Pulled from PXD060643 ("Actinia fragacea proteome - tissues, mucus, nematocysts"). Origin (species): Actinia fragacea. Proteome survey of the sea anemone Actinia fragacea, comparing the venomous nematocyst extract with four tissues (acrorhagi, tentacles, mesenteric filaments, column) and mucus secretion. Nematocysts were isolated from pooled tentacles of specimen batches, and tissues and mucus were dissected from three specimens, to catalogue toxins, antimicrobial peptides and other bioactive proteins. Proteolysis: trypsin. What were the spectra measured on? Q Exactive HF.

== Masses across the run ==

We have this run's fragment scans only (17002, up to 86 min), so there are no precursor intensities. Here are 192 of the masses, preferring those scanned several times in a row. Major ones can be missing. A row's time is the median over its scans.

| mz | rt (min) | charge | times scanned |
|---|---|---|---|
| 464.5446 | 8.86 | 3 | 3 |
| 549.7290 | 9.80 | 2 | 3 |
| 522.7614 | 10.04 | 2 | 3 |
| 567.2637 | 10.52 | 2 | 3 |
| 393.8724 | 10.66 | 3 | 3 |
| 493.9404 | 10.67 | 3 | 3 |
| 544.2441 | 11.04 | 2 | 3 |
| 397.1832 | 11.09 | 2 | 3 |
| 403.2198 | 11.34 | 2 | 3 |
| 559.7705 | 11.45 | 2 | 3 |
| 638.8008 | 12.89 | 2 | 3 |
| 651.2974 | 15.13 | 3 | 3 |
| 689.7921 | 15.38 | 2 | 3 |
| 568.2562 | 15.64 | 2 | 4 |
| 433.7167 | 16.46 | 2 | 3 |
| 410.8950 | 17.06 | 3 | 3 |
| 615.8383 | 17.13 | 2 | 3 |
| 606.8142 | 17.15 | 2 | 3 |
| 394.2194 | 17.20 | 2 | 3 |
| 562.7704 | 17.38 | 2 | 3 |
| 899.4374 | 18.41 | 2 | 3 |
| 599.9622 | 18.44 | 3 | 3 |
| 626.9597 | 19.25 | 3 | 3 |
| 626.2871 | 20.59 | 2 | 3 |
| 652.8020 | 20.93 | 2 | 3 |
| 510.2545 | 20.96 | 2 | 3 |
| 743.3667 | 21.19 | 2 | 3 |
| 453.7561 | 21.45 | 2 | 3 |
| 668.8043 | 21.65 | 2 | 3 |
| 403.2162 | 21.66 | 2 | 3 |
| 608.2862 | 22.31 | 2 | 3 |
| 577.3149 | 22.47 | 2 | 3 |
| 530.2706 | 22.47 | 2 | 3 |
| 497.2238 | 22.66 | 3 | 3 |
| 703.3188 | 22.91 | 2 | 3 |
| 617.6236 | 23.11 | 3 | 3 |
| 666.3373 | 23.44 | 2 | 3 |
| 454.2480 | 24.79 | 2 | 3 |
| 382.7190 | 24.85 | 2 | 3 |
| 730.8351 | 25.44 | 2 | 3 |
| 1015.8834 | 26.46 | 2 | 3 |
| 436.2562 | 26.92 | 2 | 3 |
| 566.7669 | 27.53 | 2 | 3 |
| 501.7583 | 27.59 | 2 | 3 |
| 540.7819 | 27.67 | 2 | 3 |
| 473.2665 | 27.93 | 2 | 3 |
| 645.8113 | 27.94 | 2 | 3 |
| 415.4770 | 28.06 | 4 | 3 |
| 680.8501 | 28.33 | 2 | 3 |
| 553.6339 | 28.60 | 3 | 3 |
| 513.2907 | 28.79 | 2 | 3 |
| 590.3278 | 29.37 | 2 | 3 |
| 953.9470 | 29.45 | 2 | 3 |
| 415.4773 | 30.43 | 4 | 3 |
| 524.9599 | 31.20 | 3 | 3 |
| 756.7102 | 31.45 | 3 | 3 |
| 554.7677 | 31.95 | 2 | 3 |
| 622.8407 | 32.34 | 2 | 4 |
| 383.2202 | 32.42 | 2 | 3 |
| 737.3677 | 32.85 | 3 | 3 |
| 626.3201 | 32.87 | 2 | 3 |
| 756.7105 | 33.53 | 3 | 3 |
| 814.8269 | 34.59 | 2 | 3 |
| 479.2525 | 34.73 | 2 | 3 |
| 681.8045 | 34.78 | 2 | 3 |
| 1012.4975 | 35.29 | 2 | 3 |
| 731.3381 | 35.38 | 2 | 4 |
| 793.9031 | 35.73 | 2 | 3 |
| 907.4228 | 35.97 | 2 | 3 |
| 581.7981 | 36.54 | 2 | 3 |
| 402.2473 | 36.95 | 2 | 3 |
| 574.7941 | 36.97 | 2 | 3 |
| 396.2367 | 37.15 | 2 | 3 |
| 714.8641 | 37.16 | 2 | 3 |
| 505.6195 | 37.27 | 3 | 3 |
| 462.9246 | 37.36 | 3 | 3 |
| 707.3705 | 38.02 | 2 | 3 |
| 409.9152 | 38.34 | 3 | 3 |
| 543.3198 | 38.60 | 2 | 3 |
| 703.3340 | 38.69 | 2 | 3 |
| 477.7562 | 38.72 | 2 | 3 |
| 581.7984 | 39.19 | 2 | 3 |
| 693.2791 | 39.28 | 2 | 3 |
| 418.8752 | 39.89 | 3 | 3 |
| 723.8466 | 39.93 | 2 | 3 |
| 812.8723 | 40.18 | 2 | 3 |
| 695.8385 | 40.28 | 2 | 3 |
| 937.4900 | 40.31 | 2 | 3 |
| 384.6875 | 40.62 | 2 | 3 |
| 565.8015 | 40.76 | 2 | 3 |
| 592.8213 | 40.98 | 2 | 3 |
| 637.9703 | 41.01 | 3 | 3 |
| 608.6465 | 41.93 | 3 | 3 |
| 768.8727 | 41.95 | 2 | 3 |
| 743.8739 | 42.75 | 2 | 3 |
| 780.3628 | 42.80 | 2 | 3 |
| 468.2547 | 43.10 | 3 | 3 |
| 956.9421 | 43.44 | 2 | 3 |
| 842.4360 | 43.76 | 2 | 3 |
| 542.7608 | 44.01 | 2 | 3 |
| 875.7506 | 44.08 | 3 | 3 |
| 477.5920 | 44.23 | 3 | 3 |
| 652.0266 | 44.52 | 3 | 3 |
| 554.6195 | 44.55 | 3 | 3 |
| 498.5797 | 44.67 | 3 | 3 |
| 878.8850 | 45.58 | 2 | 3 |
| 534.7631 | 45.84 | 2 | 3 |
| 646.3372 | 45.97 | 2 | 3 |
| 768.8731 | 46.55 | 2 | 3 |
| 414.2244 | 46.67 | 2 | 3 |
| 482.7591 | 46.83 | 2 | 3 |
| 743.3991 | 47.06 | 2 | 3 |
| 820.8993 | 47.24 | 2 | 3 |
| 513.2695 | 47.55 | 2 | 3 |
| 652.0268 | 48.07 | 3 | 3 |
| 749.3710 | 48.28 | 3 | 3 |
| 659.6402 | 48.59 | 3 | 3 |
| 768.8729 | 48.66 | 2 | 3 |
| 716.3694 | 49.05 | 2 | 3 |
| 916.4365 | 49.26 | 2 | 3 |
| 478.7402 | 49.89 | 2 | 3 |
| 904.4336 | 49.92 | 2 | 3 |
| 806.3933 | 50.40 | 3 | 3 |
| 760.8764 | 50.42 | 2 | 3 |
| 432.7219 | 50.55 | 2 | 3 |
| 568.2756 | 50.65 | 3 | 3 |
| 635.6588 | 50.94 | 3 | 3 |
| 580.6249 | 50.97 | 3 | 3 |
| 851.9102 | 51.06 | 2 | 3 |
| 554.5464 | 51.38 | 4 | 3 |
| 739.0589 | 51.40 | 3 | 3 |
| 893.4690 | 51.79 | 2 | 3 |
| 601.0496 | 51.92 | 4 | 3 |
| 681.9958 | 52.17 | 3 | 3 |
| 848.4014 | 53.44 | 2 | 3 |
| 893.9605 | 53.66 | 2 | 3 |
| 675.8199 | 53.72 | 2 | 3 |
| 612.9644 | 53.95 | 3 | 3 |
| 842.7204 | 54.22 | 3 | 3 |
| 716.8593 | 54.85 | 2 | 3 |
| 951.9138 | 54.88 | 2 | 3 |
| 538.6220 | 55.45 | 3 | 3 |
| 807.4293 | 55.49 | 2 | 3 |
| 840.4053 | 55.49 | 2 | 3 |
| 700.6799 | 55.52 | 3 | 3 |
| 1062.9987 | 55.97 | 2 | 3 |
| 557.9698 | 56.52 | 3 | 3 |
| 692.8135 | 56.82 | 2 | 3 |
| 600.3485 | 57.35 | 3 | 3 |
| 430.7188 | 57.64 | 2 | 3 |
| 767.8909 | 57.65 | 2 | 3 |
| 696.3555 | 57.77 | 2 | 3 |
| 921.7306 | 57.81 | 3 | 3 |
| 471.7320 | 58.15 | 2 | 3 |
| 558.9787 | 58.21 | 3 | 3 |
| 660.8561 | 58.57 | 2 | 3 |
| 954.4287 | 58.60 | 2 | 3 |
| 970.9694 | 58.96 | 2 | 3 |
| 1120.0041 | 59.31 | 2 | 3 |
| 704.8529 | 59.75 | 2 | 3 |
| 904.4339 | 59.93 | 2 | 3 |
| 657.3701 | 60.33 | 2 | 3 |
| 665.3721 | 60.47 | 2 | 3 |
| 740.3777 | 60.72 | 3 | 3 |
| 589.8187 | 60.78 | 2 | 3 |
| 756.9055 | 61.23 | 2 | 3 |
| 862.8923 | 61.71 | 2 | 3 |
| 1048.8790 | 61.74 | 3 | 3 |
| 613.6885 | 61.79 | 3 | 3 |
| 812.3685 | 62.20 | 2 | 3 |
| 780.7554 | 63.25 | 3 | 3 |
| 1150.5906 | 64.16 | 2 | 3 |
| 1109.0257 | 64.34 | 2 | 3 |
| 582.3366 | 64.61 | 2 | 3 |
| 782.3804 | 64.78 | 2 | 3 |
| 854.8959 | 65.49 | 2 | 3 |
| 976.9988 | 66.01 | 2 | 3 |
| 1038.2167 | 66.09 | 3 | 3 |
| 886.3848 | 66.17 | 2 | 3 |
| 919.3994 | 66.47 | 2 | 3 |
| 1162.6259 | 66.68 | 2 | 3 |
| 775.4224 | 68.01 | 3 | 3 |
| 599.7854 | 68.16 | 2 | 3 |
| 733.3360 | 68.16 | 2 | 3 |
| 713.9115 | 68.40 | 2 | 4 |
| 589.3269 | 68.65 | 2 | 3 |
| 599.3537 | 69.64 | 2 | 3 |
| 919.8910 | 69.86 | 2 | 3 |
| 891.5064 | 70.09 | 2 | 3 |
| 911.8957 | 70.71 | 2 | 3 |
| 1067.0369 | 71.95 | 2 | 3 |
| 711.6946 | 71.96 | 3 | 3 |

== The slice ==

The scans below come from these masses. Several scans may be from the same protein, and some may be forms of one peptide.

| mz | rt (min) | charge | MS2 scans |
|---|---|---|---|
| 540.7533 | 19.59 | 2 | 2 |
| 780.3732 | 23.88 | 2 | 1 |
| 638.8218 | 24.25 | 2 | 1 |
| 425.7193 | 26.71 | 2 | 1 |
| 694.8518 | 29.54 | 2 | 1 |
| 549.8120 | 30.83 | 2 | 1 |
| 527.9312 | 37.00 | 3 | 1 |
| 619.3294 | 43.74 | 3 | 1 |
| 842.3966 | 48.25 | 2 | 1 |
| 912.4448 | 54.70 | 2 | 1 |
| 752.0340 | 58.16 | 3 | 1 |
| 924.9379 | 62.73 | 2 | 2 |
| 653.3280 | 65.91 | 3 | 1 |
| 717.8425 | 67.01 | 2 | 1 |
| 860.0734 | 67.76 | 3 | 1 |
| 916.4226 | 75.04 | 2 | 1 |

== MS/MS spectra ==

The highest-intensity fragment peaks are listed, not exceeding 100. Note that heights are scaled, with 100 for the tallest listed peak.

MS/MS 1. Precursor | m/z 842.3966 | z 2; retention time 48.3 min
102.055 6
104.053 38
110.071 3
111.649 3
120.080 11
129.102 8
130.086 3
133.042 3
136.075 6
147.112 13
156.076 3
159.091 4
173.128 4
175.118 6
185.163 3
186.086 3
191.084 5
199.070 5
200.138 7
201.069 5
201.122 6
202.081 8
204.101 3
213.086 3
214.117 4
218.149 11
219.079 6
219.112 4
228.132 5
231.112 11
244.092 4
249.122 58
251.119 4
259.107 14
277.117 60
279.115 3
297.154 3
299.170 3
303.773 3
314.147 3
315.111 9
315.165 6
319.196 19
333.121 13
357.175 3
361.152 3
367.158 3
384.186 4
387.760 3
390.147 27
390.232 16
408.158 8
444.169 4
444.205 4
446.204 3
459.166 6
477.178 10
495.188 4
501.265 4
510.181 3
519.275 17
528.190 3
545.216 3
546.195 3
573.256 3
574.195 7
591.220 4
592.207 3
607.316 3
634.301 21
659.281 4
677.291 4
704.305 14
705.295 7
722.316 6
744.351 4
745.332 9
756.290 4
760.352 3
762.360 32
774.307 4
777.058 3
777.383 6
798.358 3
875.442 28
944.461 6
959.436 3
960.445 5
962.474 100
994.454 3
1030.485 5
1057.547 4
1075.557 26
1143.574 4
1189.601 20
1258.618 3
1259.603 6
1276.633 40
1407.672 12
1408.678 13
Top hit: EFMSNLSIQDEATAK, probability 0.99
Peaks accounted for: a1 at 102.055; immonium M at 104.053; immonium F at 120.080; y1-H2O at 129.102; y1-NH3 at 130.086; y1 at 147.112; int. MS-CO at 191.084; y2-H2O at 200.138; int. MS-H2O at 201.069; y2-NH3 at 201.122; int. SN at 202.081; y2 at 218.149; int. MS at 219.079; int. NL at 228.132; int. QD at 244.092; a2 at 249.122; int. FM-CO at 251.119; b2-H2O at 259.107; b2 at 277.117; int. FM at 279.115; int. SNL-H2O at 297.154; int. MSN-H2O at 315.111; int. SNL at 315.165; y3 at 319.196; int. MSN at 333.121; int. IQD at 357.175; b3-H2O at 390.147; y4 at 390.232; b3 at 408.158; int. QDEA at 444.169; int. SIQD at 444.205; int. MSNL at 446.204; b4-H2O at 477.178; b4 at 495.188; y5-H2O at 501.265; y5 at 519.275; b5-H2O at 591.220; b5-NH3 at 592.207; y6 at 634.301; b6-H2O at 704.305; b6-NH3 at 705.295; b6 at 722.316; y7-H2O at 744.351; y7-NH3 at 745.332; y7 at 762.360; y8 at 875.442; y9-H2O at 944.461; y9 at 962.474; y10-H2O at 1057.547; y10 at 1075.557; y11 at 1189.601; y12-H2O at 1258.618; y12-NH3 at 1259.603; y12 at 1276.633; y13 at 1407.672; y13 isotope at 1408.678

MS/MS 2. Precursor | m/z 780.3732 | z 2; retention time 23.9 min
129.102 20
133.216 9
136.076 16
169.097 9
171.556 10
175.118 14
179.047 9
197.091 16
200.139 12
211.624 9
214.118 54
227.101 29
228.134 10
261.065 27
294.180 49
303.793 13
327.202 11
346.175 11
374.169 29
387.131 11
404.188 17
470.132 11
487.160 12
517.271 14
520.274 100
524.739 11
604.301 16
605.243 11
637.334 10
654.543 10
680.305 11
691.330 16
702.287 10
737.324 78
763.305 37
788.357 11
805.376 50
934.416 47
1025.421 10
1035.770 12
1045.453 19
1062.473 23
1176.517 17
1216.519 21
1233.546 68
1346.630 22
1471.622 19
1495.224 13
Top hit: VNLGNQENSSLNDR, probability 0.99
Peaks accounted for: y1 at 175.118; b2-NH3 at 197.091; int. NL-CO at 200.139; b2 at 214.118; int. NL at 228.134; b3 at 327.202; y3 at 404.188; y4 at 517.271; y5 at 604.301; y6 at 691.330; y7-NH3 at 788.357; y7 at 805.376; y8 at 934.416; y9-NH3 at 1045.453; y9 at 1062.473; y10 at 1176.517; y11-NH3 at 1216.519; y11 at 1233.546; y12 at 1346.630

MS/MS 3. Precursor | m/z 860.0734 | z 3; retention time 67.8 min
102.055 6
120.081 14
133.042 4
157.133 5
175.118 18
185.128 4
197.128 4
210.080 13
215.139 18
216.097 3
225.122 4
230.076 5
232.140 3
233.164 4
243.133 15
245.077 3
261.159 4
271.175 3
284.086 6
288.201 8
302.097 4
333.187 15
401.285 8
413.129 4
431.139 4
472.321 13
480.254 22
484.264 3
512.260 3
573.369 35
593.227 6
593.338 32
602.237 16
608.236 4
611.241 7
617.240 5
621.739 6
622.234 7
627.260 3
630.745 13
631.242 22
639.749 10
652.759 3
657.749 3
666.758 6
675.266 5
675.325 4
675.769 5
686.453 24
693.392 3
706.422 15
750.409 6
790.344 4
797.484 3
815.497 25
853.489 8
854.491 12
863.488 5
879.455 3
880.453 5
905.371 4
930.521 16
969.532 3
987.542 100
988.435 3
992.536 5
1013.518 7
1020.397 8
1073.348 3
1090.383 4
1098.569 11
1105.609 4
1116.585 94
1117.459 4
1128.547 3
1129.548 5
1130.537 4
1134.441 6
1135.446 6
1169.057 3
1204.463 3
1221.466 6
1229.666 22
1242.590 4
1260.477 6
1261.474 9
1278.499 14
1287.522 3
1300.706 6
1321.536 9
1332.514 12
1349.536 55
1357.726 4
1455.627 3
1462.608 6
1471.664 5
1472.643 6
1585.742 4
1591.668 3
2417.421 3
Top hit: LFNHYDDDNSGAIEGDEITALLR, probability 0.75
Peaks accounted for: immonium E at 102.055; immonium F at 120.081; int. AI-CO at 157.133; y1 at 175.118; int. AI at 185.128; int. IT-H2O at 197.128; int. IT at 215.139; int. SGA at 216.097; int. IE-H2O at 225.122; int. DN at 230.076; a2 at 233.164; int. IE at 243.133; int. DE at 245.077; b2 at 261.159; y2-NH3 at 271.175; int. EGD-H2O at 284.086; y2 at 288.201; int. EGD at 302.097; y3 at 401.285; int. EGDE at 431.139; y4 at 472.321; a4 at 484.264; b4 at 512.260; y5 at 573.369; b10-H2O^2 at 602.237; b10^2 at 611.241; b11-H2O^2 at 630.745; b11-NH3^2 at 631.242; b11^2 at 639.749; b12-NH3^2 at 666.758; b12^2 at 675.266; b5 at 675.325; b12^2 isotope at 675.769; y6 at 686.453; b6 at 790.344; y7-H2O at 797.484; y7 at 815.497; b7 at 905.371; y8 at 930.521; y9-H2O at 969.532; y9 at 987.542; b8 at 1020.397; y10-H2O at 1098.569; y10 at 1116.585; b9 at 1134.441; b9 isotope at 1135.446; b10 at 1221.466; y11 at 1229.666; b11-H2O at 1260.477; b11-NH3 at 1261.474; b11 at 1278.499; y12 at 1300.706; a12 at 1321.536; b12-NH3 at 1332.514; b12 at 1349.536; y13 at 1357.726; b13 at 1462.608; b14 at 1591.668

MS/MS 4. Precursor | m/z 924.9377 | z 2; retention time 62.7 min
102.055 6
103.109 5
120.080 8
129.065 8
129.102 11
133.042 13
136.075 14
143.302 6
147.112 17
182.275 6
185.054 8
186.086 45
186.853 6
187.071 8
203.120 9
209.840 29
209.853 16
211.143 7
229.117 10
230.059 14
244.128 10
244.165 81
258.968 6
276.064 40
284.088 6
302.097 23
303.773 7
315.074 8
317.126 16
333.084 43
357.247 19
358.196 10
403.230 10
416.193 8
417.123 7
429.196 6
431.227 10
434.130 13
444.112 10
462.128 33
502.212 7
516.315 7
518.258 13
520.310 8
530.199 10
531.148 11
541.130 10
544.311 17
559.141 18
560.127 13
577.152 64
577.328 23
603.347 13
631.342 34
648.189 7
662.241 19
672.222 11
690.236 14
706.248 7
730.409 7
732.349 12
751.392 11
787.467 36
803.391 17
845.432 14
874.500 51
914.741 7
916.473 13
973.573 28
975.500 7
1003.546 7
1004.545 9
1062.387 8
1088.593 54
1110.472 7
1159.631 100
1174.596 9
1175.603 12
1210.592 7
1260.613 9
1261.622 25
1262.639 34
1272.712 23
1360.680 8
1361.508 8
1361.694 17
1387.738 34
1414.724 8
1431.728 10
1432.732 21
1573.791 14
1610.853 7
Top hit: C[Carbamidomethyl]DGEDLADVSPIGYIPK, probability 0.99
Peaks accounted for: immonium E at 102.055; y1-H2O at 129.102; a1 at 133.042; immonium Y at 136.075; y1 at 147.112; int. GE at 187.071; int. PI at 211.143; int. DL at 229.117; y2 at 244.165; b2 at 276.064; int. DGE-H2O at 284.088; int. DGE at 302.097; b3-H2O at 315.074; b3 at 333.084; y3 at 357.247; int. DGED at 417.123; int. EDLA at 429.196; int. PIGY at 431.227; a4 at 434.130; b4-H2O at 444.112; b4 at 462.128; y4 at 520.310; int. PIGYI at 544.311; b5-H2O at 559.141; b5 at 577.152; y5 at 577.328; a6 at 662.241; b6-H2O at 672.222; b6 at 690.236; y7 at 787.467; y8 at 874.500; y9 at 973.573; y10 at 1088.593; y11 at 1159.631; y12 at 1272.712; y13 at 1387.738; y15 at 1573.791

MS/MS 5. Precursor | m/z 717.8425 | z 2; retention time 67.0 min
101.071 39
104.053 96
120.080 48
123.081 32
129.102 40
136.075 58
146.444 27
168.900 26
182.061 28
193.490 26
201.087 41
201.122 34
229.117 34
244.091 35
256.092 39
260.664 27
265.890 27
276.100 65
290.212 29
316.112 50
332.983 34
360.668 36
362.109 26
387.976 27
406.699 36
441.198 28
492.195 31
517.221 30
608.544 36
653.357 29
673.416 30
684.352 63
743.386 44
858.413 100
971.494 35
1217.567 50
Top hit: TKGDDLLDLMDQA, probability 0.90
Peaks accounted for: immonium Q at 101.071; immonium M at 104.053; y2-NH3 at 201.087; y3-NH3 at 316.112; b5 at 517.221; b7 at 743.386; b8 at 858.413; b9 at 971.494; b11 at 1217.567

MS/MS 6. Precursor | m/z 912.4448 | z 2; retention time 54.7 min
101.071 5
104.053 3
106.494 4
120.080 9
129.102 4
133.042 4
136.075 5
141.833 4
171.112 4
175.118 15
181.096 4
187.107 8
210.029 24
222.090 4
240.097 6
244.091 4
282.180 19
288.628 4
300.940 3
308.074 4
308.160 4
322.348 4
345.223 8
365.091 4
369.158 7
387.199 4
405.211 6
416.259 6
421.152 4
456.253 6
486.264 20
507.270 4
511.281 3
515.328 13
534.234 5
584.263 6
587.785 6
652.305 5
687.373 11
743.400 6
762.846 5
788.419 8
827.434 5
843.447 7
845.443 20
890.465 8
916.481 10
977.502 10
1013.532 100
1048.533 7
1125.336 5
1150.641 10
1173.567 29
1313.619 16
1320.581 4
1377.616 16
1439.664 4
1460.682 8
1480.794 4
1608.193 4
Top hit: VSLFGM[Oxidation]C[Carbamidomethyl]PAGTGDVAGIR, probability 0.99
Peaks accounted for: immonium M at 104.053; immonium F at 120.080; immonium C(cam) at 133.042; int. VA at 171.112; y1 at 175.118; b2 at 187.107; b3-H2O at 282.180; int. M[Oxidation]C[Carbamidomethyl] at 308.074; y3 at 345.223; int. GM[Oxidation]C[Carbamidomethyl] at 365.091; int. SLFG at 405.211; y4 at 416.259; b5-H2O at 486.264; y11^2 at 507.270; y5 at 515.328; y7 at 687.373; y15^2 at 762.846; y8 at 788.419; y9-H2O at 827.434; y9 at 845.443; y10 at 916.481; y11 at 1013.532; y12 at 1173.567; y14-CH4SO at 1313.619; y14 at 1377.616; y15-CH4SO at 1460.682

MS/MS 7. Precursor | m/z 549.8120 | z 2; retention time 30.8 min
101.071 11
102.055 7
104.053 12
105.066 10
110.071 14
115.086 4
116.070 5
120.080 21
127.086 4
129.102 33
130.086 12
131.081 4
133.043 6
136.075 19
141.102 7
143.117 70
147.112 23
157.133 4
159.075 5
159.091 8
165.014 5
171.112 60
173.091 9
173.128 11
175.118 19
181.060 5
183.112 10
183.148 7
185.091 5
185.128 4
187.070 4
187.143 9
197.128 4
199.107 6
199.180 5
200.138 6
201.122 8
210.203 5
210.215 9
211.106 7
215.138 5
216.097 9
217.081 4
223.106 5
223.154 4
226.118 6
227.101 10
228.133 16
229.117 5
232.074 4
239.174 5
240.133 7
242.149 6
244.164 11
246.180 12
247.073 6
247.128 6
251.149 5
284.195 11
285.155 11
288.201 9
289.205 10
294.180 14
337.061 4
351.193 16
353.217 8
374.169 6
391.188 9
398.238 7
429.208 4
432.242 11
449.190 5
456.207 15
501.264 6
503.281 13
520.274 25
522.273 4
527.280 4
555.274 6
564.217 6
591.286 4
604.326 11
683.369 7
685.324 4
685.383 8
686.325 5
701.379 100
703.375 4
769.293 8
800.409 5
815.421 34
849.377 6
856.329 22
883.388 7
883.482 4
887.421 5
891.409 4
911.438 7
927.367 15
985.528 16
Top hit: LGLNPTAGEVK, probability 0.99
Peaks accounted for: immonium E at 102.055; y1-H2O at 129.102; y1-NH3 at 130.086; a2 at 143.117; y1 at 147.112; b2 at 171.112; y2 at 246.180; b3 at 284.195; int. GLN at 285.155; y7^2 at 351.193; b4 at 398.238; y4 at 432.242; int. PTAGE at 456.207; y5 at 503.281; int. PTAGEV at 555.274; y6 at 604.326; y7-H2O at 683.369; y7 at 701.379; y8 at 815.421; y10 at 985.528

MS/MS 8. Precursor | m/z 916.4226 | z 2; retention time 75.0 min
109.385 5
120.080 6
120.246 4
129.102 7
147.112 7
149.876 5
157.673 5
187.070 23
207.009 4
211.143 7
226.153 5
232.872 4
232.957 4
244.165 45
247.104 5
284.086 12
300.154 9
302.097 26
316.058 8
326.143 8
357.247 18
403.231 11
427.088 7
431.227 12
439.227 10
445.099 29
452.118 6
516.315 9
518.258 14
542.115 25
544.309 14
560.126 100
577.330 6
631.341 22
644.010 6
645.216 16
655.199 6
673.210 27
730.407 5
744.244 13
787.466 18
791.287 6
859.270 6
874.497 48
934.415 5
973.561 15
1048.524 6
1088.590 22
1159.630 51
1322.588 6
Compared with scan 4, this peptide measures about 17.03 Da lighter. Shared peaks include that scan's y2, y3, y5, y7, y8, y9, y10 and y11. Moved by the same mass: scan 4's b3 to 316.058, b4 to 445.099, b5 to 560.126, b6 to 673.210.
Top hit: C[Pyro-carbamidomethyl]DGEDLADVSPIGYIPK, probability 0.70
Peaks accounted for: y1-H2O at 129.102; y1 at 147.112; int. GE at 187.070; int. PI at 211.143; y2-H2O at 226.153; y2 at 244.165; int. DGE-H2O at 284.086; int. DLA at 300.154; int. DGE at 302.097; b3 at 316.058; y3 at 357.247; b4-H2O at 427.088; int. PIGY at 431.227; b4 at 445.099; b5-H2O at 542.115; int. PIGYI at 544.309; b5 at 560.126; y5 at 577.330; a6 at 645.216; b6-H2O at 655.199; b6 at 673.210; b7 at 744.244; y7 at 787.466; b8 at 859.270; y8 at 874.497; y9 at 973.561; y10 at 1088.590; y11 at 1159.630

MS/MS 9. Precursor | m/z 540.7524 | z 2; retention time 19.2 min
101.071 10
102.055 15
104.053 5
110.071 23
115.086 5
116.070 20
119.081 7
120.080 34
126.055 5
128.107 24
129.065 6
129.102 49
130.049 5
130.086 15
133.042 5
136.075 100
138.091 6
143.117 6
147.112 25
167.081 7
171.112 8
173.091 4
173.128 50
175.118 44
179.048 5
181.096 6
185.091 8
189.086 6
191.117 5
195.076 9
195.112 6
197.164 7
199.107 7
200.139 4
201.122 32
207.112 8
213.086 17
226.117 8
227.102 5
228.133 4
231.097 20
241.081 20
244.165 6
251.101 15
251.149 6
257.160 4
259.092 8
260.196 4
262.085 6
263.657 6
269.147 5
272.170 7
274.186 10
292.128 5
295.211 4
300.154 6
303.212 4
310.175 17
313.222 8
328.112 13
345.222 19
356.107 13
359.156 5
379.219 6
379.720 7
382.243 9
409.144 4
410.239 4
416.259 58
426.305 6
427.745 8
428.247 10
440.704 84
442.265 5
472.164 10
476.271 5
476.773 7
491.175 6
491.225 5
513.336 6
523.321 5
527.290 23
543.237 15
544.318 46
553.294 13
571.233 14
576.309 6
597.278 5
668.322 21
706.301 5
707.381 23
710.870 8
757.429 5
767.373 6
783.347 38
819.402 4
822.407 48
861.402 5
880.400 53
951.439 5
Top hit: EEDYQAAVR, probability 0.99
Peaks accounted for: immonium Q at 101.071; a1 at 102.055; immonium Y at 136.075; y1 at 175.118; a2 at 231.097; b2-H2O at 241.081; y2-NH3 at 257.160; b2 at 259.092; y2 at 274.186; y3 at 345.222; b3-H2O at 356.107; y4 at 416.259; y5-NH3 at 527.290; y5 at 544.318; y6 at 707.381; y7 at 822.407

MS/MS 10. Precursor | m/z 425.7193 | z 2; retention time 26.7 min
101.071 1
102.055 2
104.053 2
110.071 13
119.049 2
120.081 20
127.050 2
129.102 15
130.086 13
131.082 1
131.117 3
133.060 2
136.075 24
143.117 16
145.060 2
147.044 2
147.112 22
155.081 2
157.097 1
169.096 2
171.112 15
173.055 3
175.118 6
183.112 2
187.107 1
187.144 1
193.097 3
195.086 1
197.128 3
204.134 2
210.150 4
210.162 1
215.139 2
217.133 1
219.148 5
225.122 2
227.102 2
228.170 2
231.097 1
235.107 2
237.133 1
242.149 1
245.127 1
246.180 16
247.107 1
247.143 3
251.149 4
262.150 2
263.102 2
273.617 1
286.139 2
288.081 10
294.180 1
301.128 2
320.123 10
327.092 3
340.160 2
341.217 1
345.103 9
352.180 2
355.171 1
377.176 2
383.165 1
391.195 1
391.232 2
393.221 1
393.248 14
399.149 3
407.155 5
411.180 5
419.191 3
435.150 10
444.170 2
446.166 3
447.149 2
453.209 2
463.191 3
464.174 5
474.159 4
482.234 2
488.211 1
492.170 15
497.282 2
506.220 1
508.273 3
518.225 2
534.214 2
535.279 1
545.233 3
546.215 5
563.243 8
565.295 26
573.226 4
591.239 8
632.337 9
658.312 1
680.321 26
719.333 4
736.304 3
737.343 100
Top hit: LGDGDFVK, probability 0.99
Peaks accounted for: immonium F at 120.081; y1-H2O at 129.102; y1-NH3 at 130.086; a2 at 143.117; int. GD-CO at 145.060; y1 at 147.112; b2 at 171.112; int. GD at 173.055; int. FV-CO at 219.148; y2-H2O at 228.170; int. DF-CO at 235.107; y2 at 246.180; int. FV at 247.143; int. DF at 263.102; b3 at 286.139; int. DGD at 288.081; int. GDF at 320.123; int. GDGD at 345.103; y3 at 393.248; int. GDFV at 419.191; int. DGDF at 435.150; y4 at 508.273; y5 at 565.295; y6 at 680.321; y7-H2O at 719.333; y7 at 737.343

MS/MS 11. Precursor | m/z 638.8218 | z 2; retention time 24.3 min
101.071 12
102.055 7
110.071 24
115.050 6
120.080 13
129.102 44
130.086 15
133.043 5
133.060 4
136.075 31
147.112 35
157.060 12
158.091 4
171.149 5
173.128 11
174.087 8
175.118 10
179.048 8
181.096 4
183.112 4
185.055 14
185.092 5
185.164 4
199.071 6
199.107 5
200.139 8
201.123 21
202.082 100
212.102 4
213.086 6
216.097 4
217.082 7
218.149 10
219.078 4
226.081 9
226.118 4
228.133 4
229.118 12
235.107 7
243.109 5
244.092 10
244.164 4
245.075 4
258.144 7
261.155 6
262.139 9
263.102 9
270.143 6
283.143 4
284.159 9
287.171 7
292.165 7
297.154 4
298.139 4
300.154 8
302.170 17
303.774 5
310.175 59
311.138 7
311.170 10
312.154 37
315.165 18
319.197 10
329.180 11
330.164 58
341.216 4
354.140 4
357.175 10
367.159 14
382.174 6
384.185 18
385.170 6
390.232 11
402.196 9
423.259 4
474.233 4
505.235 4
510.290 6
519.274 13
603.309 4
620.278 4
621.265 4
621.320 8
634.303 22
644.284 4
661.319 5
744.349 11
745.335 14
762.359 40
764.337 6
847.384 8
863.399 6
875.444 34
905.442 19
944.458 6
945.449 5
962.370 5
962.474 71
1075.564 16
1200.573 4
Against scan 1, the neutral mass is about 407.15 Da lighter. Shared peaks include scan 1's y3, y4, y5, y6, y7, y8, y9 and y10. Moved by the same mass: scan 1's b6 to 315.165 (b3 here).
Top hit: SNLSIQDEATAK, probability 0.99
Peaks accounted for: immonium Q at 101.071; immonium E at 102.055; y1-H2O at 129.102; y1-NH3 at 130.086; y1 at 147.112; a2 at 174.087; b2-NH3 at 185.055; y2-H2O at 200.139; y2-NH3 at 201.123; b2 at 202.082; int. QD-CO at 216.097; int. DE-CO at 217.082; y2 at 218.149; int. NL at 228.133; int. QD at 244.092; int. DE at 245.075; a3 at 287.171; b3-H2O at 297.154; b3-NH3 at 298.139; y3-NH3 at 302.170; int. SIQ-H2O at 311.170; b3 at 315.165; y3 at 319.197; int. SIQ at 329.180; int. IQD at 357.175; b4-H2O at 384.185; b4-NH3 at 385.170; y4 at 390.232; b4 at 402.196; y5 at 519.274; y6 at 634.303; y7-H2O at 744.349; y7-NH3 at 745.335; y7 at 762.359; y8 at 875.444; y9-H2O at 944.458; y9-NH3 at 945.449; y9 at 962.474; y10 at 1075.564

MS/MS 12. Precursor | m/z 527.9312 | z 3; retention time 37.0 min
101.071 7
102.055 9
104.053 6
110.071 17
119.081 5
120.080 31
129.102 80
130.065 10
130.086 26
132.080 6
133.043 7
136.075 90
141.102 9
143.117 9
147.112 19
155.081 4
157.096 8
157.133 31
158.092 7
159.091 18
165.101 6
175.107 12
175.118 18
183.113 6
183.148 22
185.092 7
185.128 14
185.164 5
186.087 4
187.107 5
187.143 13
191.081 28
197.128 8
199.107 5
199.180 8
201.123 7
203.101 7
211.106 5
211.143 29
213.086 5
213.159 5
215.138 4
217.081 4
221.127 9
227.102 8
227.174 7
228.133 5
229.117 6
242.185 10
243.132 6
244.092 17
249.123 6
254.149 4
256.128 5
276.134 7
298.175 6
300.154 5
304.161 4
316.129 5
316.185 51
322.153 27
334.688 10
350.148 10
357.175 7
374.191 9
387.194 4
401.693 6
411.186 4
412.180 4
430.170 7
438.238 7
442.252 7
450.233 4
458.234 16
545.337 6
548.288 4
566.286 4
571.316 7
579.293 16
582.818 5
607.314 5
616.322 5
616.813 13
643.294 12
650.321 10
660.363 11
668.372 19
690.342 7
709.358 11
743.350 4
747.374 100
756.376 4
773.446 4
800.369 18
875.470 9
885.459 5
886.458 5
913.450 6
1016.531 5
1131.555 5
Top hit: TTFTDDQIDKLER, probability 0.90
Peaks accounted for: immonium Q at 101.071; immonium E at 102.055; immonium F at 120.080; y1-NH3 at 158.092; a2 at 175.107; y1 at 175.118; b2-H2O at 185.092; b2 at 203.101; y2 at 304.161; y7-H2O^2 at 442.252; y4 at 545.337; y9^2 at 566.286; y10^2 at 616.813; y5 at 660.363; y11^2 at 690.342; y6 at 773.446; y8 at 1016.531; y9 at 1131.555

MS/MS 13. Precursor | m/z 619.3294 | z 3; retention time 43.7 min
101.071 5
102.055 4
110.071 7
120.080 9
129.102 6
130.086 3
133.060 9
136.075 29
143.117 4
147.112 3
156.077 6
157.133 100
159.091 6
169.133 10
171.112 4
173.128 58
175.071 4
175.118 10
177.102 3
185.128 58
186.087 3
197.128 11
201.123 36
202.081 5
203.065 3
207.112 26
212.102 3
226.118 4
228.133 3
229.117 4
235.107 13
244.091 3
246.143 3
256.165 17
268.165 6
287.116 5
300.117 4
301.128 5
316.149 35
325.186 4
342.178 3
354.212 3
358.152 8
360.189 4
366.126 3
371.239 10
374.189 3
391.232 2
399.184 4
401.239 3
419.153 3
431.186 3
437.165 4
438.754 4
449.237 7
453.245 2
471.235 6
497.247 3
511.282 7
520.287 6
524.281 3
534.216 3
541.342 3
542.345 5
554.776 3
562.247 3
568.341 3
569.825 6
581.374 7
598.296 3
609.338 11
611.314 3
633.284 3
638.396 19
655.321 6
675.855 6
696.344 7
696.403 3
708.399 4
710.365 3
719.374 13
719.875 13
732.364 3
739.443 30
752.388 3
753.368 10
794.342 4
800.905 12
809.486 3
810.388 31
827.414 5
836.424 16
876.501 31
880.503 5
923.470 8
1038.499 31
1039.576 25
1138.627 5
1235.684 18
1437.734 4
Top hit: AIAYSDPVYHTGPLPVR, probability 0.99
Peaks accounted for: immonium H at 110.071; immonium Y at 136.075; a2 at 157.133; int. PV-CO at 169.133; int. SD-CO at 175.071; y1 at 175.118; b2 at 185.128; int. PV at 197.128; int. SD at 203.065; int. AY-CO at 207.112; int. AY at 235.107; b3 at 256.165; int. GPL at 268.165; int. SDP at 300.117; int. YH at 301.128; y3-NH3 at 354.212; int. PVY at 360.189; int. YSD at 366.126; y3 at 371.239; int. SDPV at 399.184; int. AYSD at 437.165; y8^2 at 438.754; int. PVYH at 497.247; y9-H2O^2 at 511.282; y9^2 at 520.287; y10^2 at 569.825; y5 at 581.374; int. PVYHT at 598.296; y11-H2O^2 at 609.338; y6 at 638.396; int. PVYHTG at 655.321; y12^2 at 675.855; y13-H2O^2 at 710.365; y13^2 at 719.374; y13^2 isotope at 719.875; y7 at 739.443; y14^2 at 800.905; y15-H2O^2 at 827.414; y15^2 at 836.424; y8 at 876.501; y10 at 1138.627; y11 at 1235.684; y13 at 1437.734

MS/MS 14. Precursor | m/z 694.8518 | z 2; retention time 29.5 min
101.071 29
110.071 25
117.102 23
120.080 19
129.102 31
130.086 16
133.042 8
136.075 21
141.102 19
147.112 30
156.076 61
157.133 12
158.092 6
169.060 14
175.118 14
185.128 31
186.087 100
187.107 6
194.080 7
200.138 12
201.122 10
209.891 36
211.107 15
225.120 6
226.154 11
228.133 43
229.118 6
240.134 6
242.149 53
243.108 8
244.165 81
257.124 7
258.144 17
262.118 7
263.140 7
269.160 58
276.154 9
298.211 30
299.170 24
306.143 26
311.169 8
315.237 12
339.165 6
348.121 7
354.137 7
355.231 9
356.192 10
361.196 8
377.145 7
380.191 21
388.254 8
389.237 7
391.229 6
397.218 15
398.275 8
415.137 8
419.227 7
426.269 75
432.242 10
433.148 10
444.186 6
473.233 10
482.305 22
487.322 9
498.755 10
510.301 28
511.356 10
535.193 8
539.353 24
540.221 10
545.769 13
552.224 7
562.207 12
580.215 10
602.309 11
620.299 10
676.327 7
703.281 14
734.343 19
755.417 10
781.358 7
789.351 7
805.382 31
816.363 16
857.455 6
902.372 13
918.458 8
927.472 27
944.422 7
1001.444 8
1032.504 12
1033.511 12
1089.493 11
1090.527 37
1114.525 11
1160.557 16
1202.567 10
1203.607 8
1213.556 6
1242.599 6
Top hit: ANIYGDHMVLQK, probability 0.99
Peaks accounted for: immonium Q at 101.071; immonium H at 110.071; y1-H2O at 129.102; y1-NH3 at 130.086; immonium Y at 136.075; y1 at 147.112; a2 at 158.092; b2-NH3 at 169.060; b2 at 186.087; y2-NH3 at 258.144; b3 at 299.170; y3 at 388.254; y4 at 487.322; y9^2 at 545.769; y10^2 at 602.309; y6 at 755.417; b8 at 902.372; y8 at 927.472; b9 at 1001.444; y9 at 1090.527; b10 at 1114.525; y10 at 1203.607; b11 at 1242.599

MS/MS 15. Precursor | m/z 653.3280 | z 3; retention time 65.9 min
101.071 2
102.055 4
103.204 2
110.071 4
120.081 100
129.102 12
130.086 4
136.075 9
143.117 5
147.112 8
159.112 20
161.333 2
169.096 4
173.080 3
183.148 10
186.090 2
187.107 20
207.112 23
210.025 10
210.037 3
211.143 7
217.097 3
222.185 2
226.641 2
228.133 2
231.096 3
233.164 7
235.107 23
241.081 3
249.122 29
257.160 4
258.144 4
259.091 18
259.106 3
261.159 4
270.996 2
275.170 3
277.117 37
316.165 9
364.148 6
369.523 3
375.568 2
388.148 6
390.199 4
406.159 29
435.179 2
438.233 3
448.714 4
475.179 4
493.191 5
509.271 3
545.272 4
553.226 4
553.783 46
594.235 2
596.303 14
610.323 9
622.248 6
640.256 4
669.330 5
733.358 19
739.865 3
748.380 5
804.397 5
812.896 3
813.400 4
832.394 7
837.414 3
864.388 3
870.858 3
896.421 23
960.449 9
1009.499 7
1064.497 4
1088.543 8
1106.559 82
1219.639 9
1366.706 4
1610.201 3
Top hit: VSFEEFLPIYHSAYQK, probability 0.99
Peaks accounted for: immonium Q at 101.071; immonium E at 102.055; immonium H at 110.071; immonium F at 120.081; y1-H2O at 129.102; y1-NH3 at 130.086; immonium Y at 136.075; y1 at 147.112; a2 at 159.112; b2-H2O at 169.096; int. LP-CO at 183.148; b2 at 187.107; int. SF-CO at 207.112; int. LP at 211.143; int. SF-H2O at 217.097; int. EE-CO at 231.096; int. FL-CO at 233.164; int. SF at 235.107; int. EE-H2O at 241.081; int. FE-CO at 249.122; y2-H2O at 257.160; y2-NH3 at 258.144; int. EE at 259.091; int. FE-H2O at 259.106; int. FL at 261.159; y2 at 275.170; int. FE at 277.117; b3-H2O at 316.165; int. SFE at 364.148; int. FEE-H2O at 388.148; int. EFL at 390.199; int. FEE at 406.159; y3 at 438.233; y7^2 at 448.714; int. SFEE at 493.191; y4 at 509.271; y9-NH3^2 at 545.272; int. FEEF at 553.226; y9^2 at 553.783; y5 at 596.303; y10^2 at 610.323; int. PIYHSA at 669.330; y6 at 733.358; y12-NH3^2 at 739.865; y12^2 at 748.380; y13^2 at 812.896; y13^2 isotope at 813.400; y7 at 896.421; y8 at 1009.499; y9-H2O at 1088.543; y9 at 1106.559; y10 at 1219.639; y11 at 1366.706

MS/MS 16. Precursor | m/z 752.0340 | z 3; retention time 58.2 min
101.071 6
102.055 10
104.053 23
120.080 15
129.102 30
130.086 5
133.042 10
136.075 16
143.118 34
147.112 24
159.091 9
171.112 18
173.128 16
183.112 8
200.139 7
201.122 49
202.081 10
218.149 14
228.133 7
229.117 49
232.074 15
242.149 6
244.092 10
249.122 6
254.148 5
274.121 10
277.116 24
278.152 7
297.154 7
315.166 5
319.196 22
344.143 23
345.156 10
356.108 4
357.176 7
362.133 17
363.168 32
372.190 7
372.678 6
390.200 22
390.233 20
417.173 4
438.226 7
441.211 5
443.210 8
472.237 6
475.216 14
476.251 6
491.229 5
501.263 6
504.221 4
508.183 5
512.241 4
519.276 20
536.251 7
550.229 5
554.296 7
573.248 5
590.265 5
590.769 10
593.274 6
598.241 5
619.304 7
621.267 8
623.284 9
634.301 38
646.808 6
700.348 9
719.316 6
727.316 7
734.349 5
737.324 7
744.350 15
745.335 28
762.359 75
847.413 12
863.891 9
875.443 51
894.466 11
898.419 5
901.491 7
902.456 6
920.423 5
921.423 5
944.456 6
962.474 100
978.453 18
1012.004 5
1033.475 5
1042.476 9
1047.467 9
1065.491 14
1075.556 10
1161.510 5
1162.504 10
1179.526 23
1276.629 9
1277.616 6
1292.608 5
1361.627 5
Top hit: unassigned

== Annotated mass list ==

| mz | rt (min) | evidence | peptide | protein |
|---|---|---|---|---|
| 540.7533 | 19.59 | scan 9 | EEDYQAAVR | RING finger protein unkempt homolog (A0A6P8IL98) |
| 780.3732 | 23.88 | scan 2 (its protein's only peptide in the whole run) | VNLGNQENSSLNDR | TBC1 domain family member 12-like (A0A6P8I0Z7) (rests on one peptide) |
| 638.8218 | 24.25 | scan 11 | SNLSIQDEATAK | Flagellar radial spoke protein 2-like (A0A6P8INH3) |
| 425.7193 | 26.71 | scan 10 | LGDGDFVK | phosphoenolpyruvate carboxykinase (GTP) (A0A6P8IMW7) |
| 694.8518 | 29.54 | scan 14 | ANIYGDHMVLQK | Sialate O-acetylesterase-like (A0A6P8H1W5) |
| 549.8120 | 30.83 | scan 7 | LGLNPTAGEVK | Myosin-2 essential light chain-like (A0A6P8I212) |
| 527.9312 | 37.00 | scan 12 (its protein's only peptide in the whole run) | TTFTDDQIDKLER | Paired box protein Pax-5-like isoform X1 (A0A6P8HQJ1) (rests on one peptide) |
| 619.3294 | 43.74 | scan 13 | AIAYSDPVYHTGPLPVR | Sialate O-acetylesterase-like (A0A6P8H1W5) |
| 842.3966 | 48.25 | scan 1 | EFMSNLSIQDEATAK | Flagellar radial spoke protein 2-like (A0A6P8INH3) |
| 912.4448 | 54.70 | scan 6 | VSLFGM[Oxidation]C[Carbamidomethyl]PAGTGDVAGIR | Sialate O-acetylesterase-like (A0A6P8H1W5) |
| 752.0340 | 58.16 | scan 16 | unassigned | - |
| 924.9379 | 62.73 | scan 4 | C[Carbamidomethyl]DGEDLADVSPIGYIPK | phosphoenolpyruvate carboxykinase (GTP) (A0A6P8IMW7) |
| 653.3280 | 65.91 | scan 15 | VSFEEFLPIYHSAYQK | Myosin-2 essential light chain-like (A0A6P8I212) |
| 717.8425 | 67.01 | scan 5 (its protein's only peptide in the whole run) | TKGDDLLDLMDQA | Protein OSCP1-like (A0A6P8IR72) (rests on one peptide) |
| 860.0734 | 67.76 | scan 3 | LFNHYDDDNSGAIEGDEITALLR (uncertain) | - |
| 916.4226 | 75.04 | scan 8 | C[Pyro-carbamidomethyl]DGEDLADVSPIGYIPK (uncertain) | phosphoenolpyruvate carboxykinase (GTP) (A0A6P8IMW7), if the peptide is right |

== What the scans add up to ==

- Scans 1 and 11: 2 peptides of Flagellar radial spoke protein 2-like (LOC116303235, A0A6P8INH3, Actinia tenebrosa). These scans cover residues 48-62 of its 187 residues.
- Scans 4 and 10: 2 peptides of phosphoenolpyruvate carboxykinase (GTP) (LOC116303070, A0A6P8IMW7, Actinia tenebrosa). These scans cover residues 206-213 and 565-581 of its 644 residues. Scan 8 may belong here too.
- Scans 6, 13 and 14: 3 peptides of Sialate O-acetylesterase-like (LOC116287818, A0A6P8H1W5, Actinia tenebrosa). These scans cover residues 34-45, 405-421 and 479-496 of its 529 residues.
- Scans 7 and 15: 2 peptides of Myosin-2 essential light chain-like (LOC116297489, A0A6P8I212, Actinia tenebrosa). These scans cover residues 39-49 and 60-75 of its 146 residues.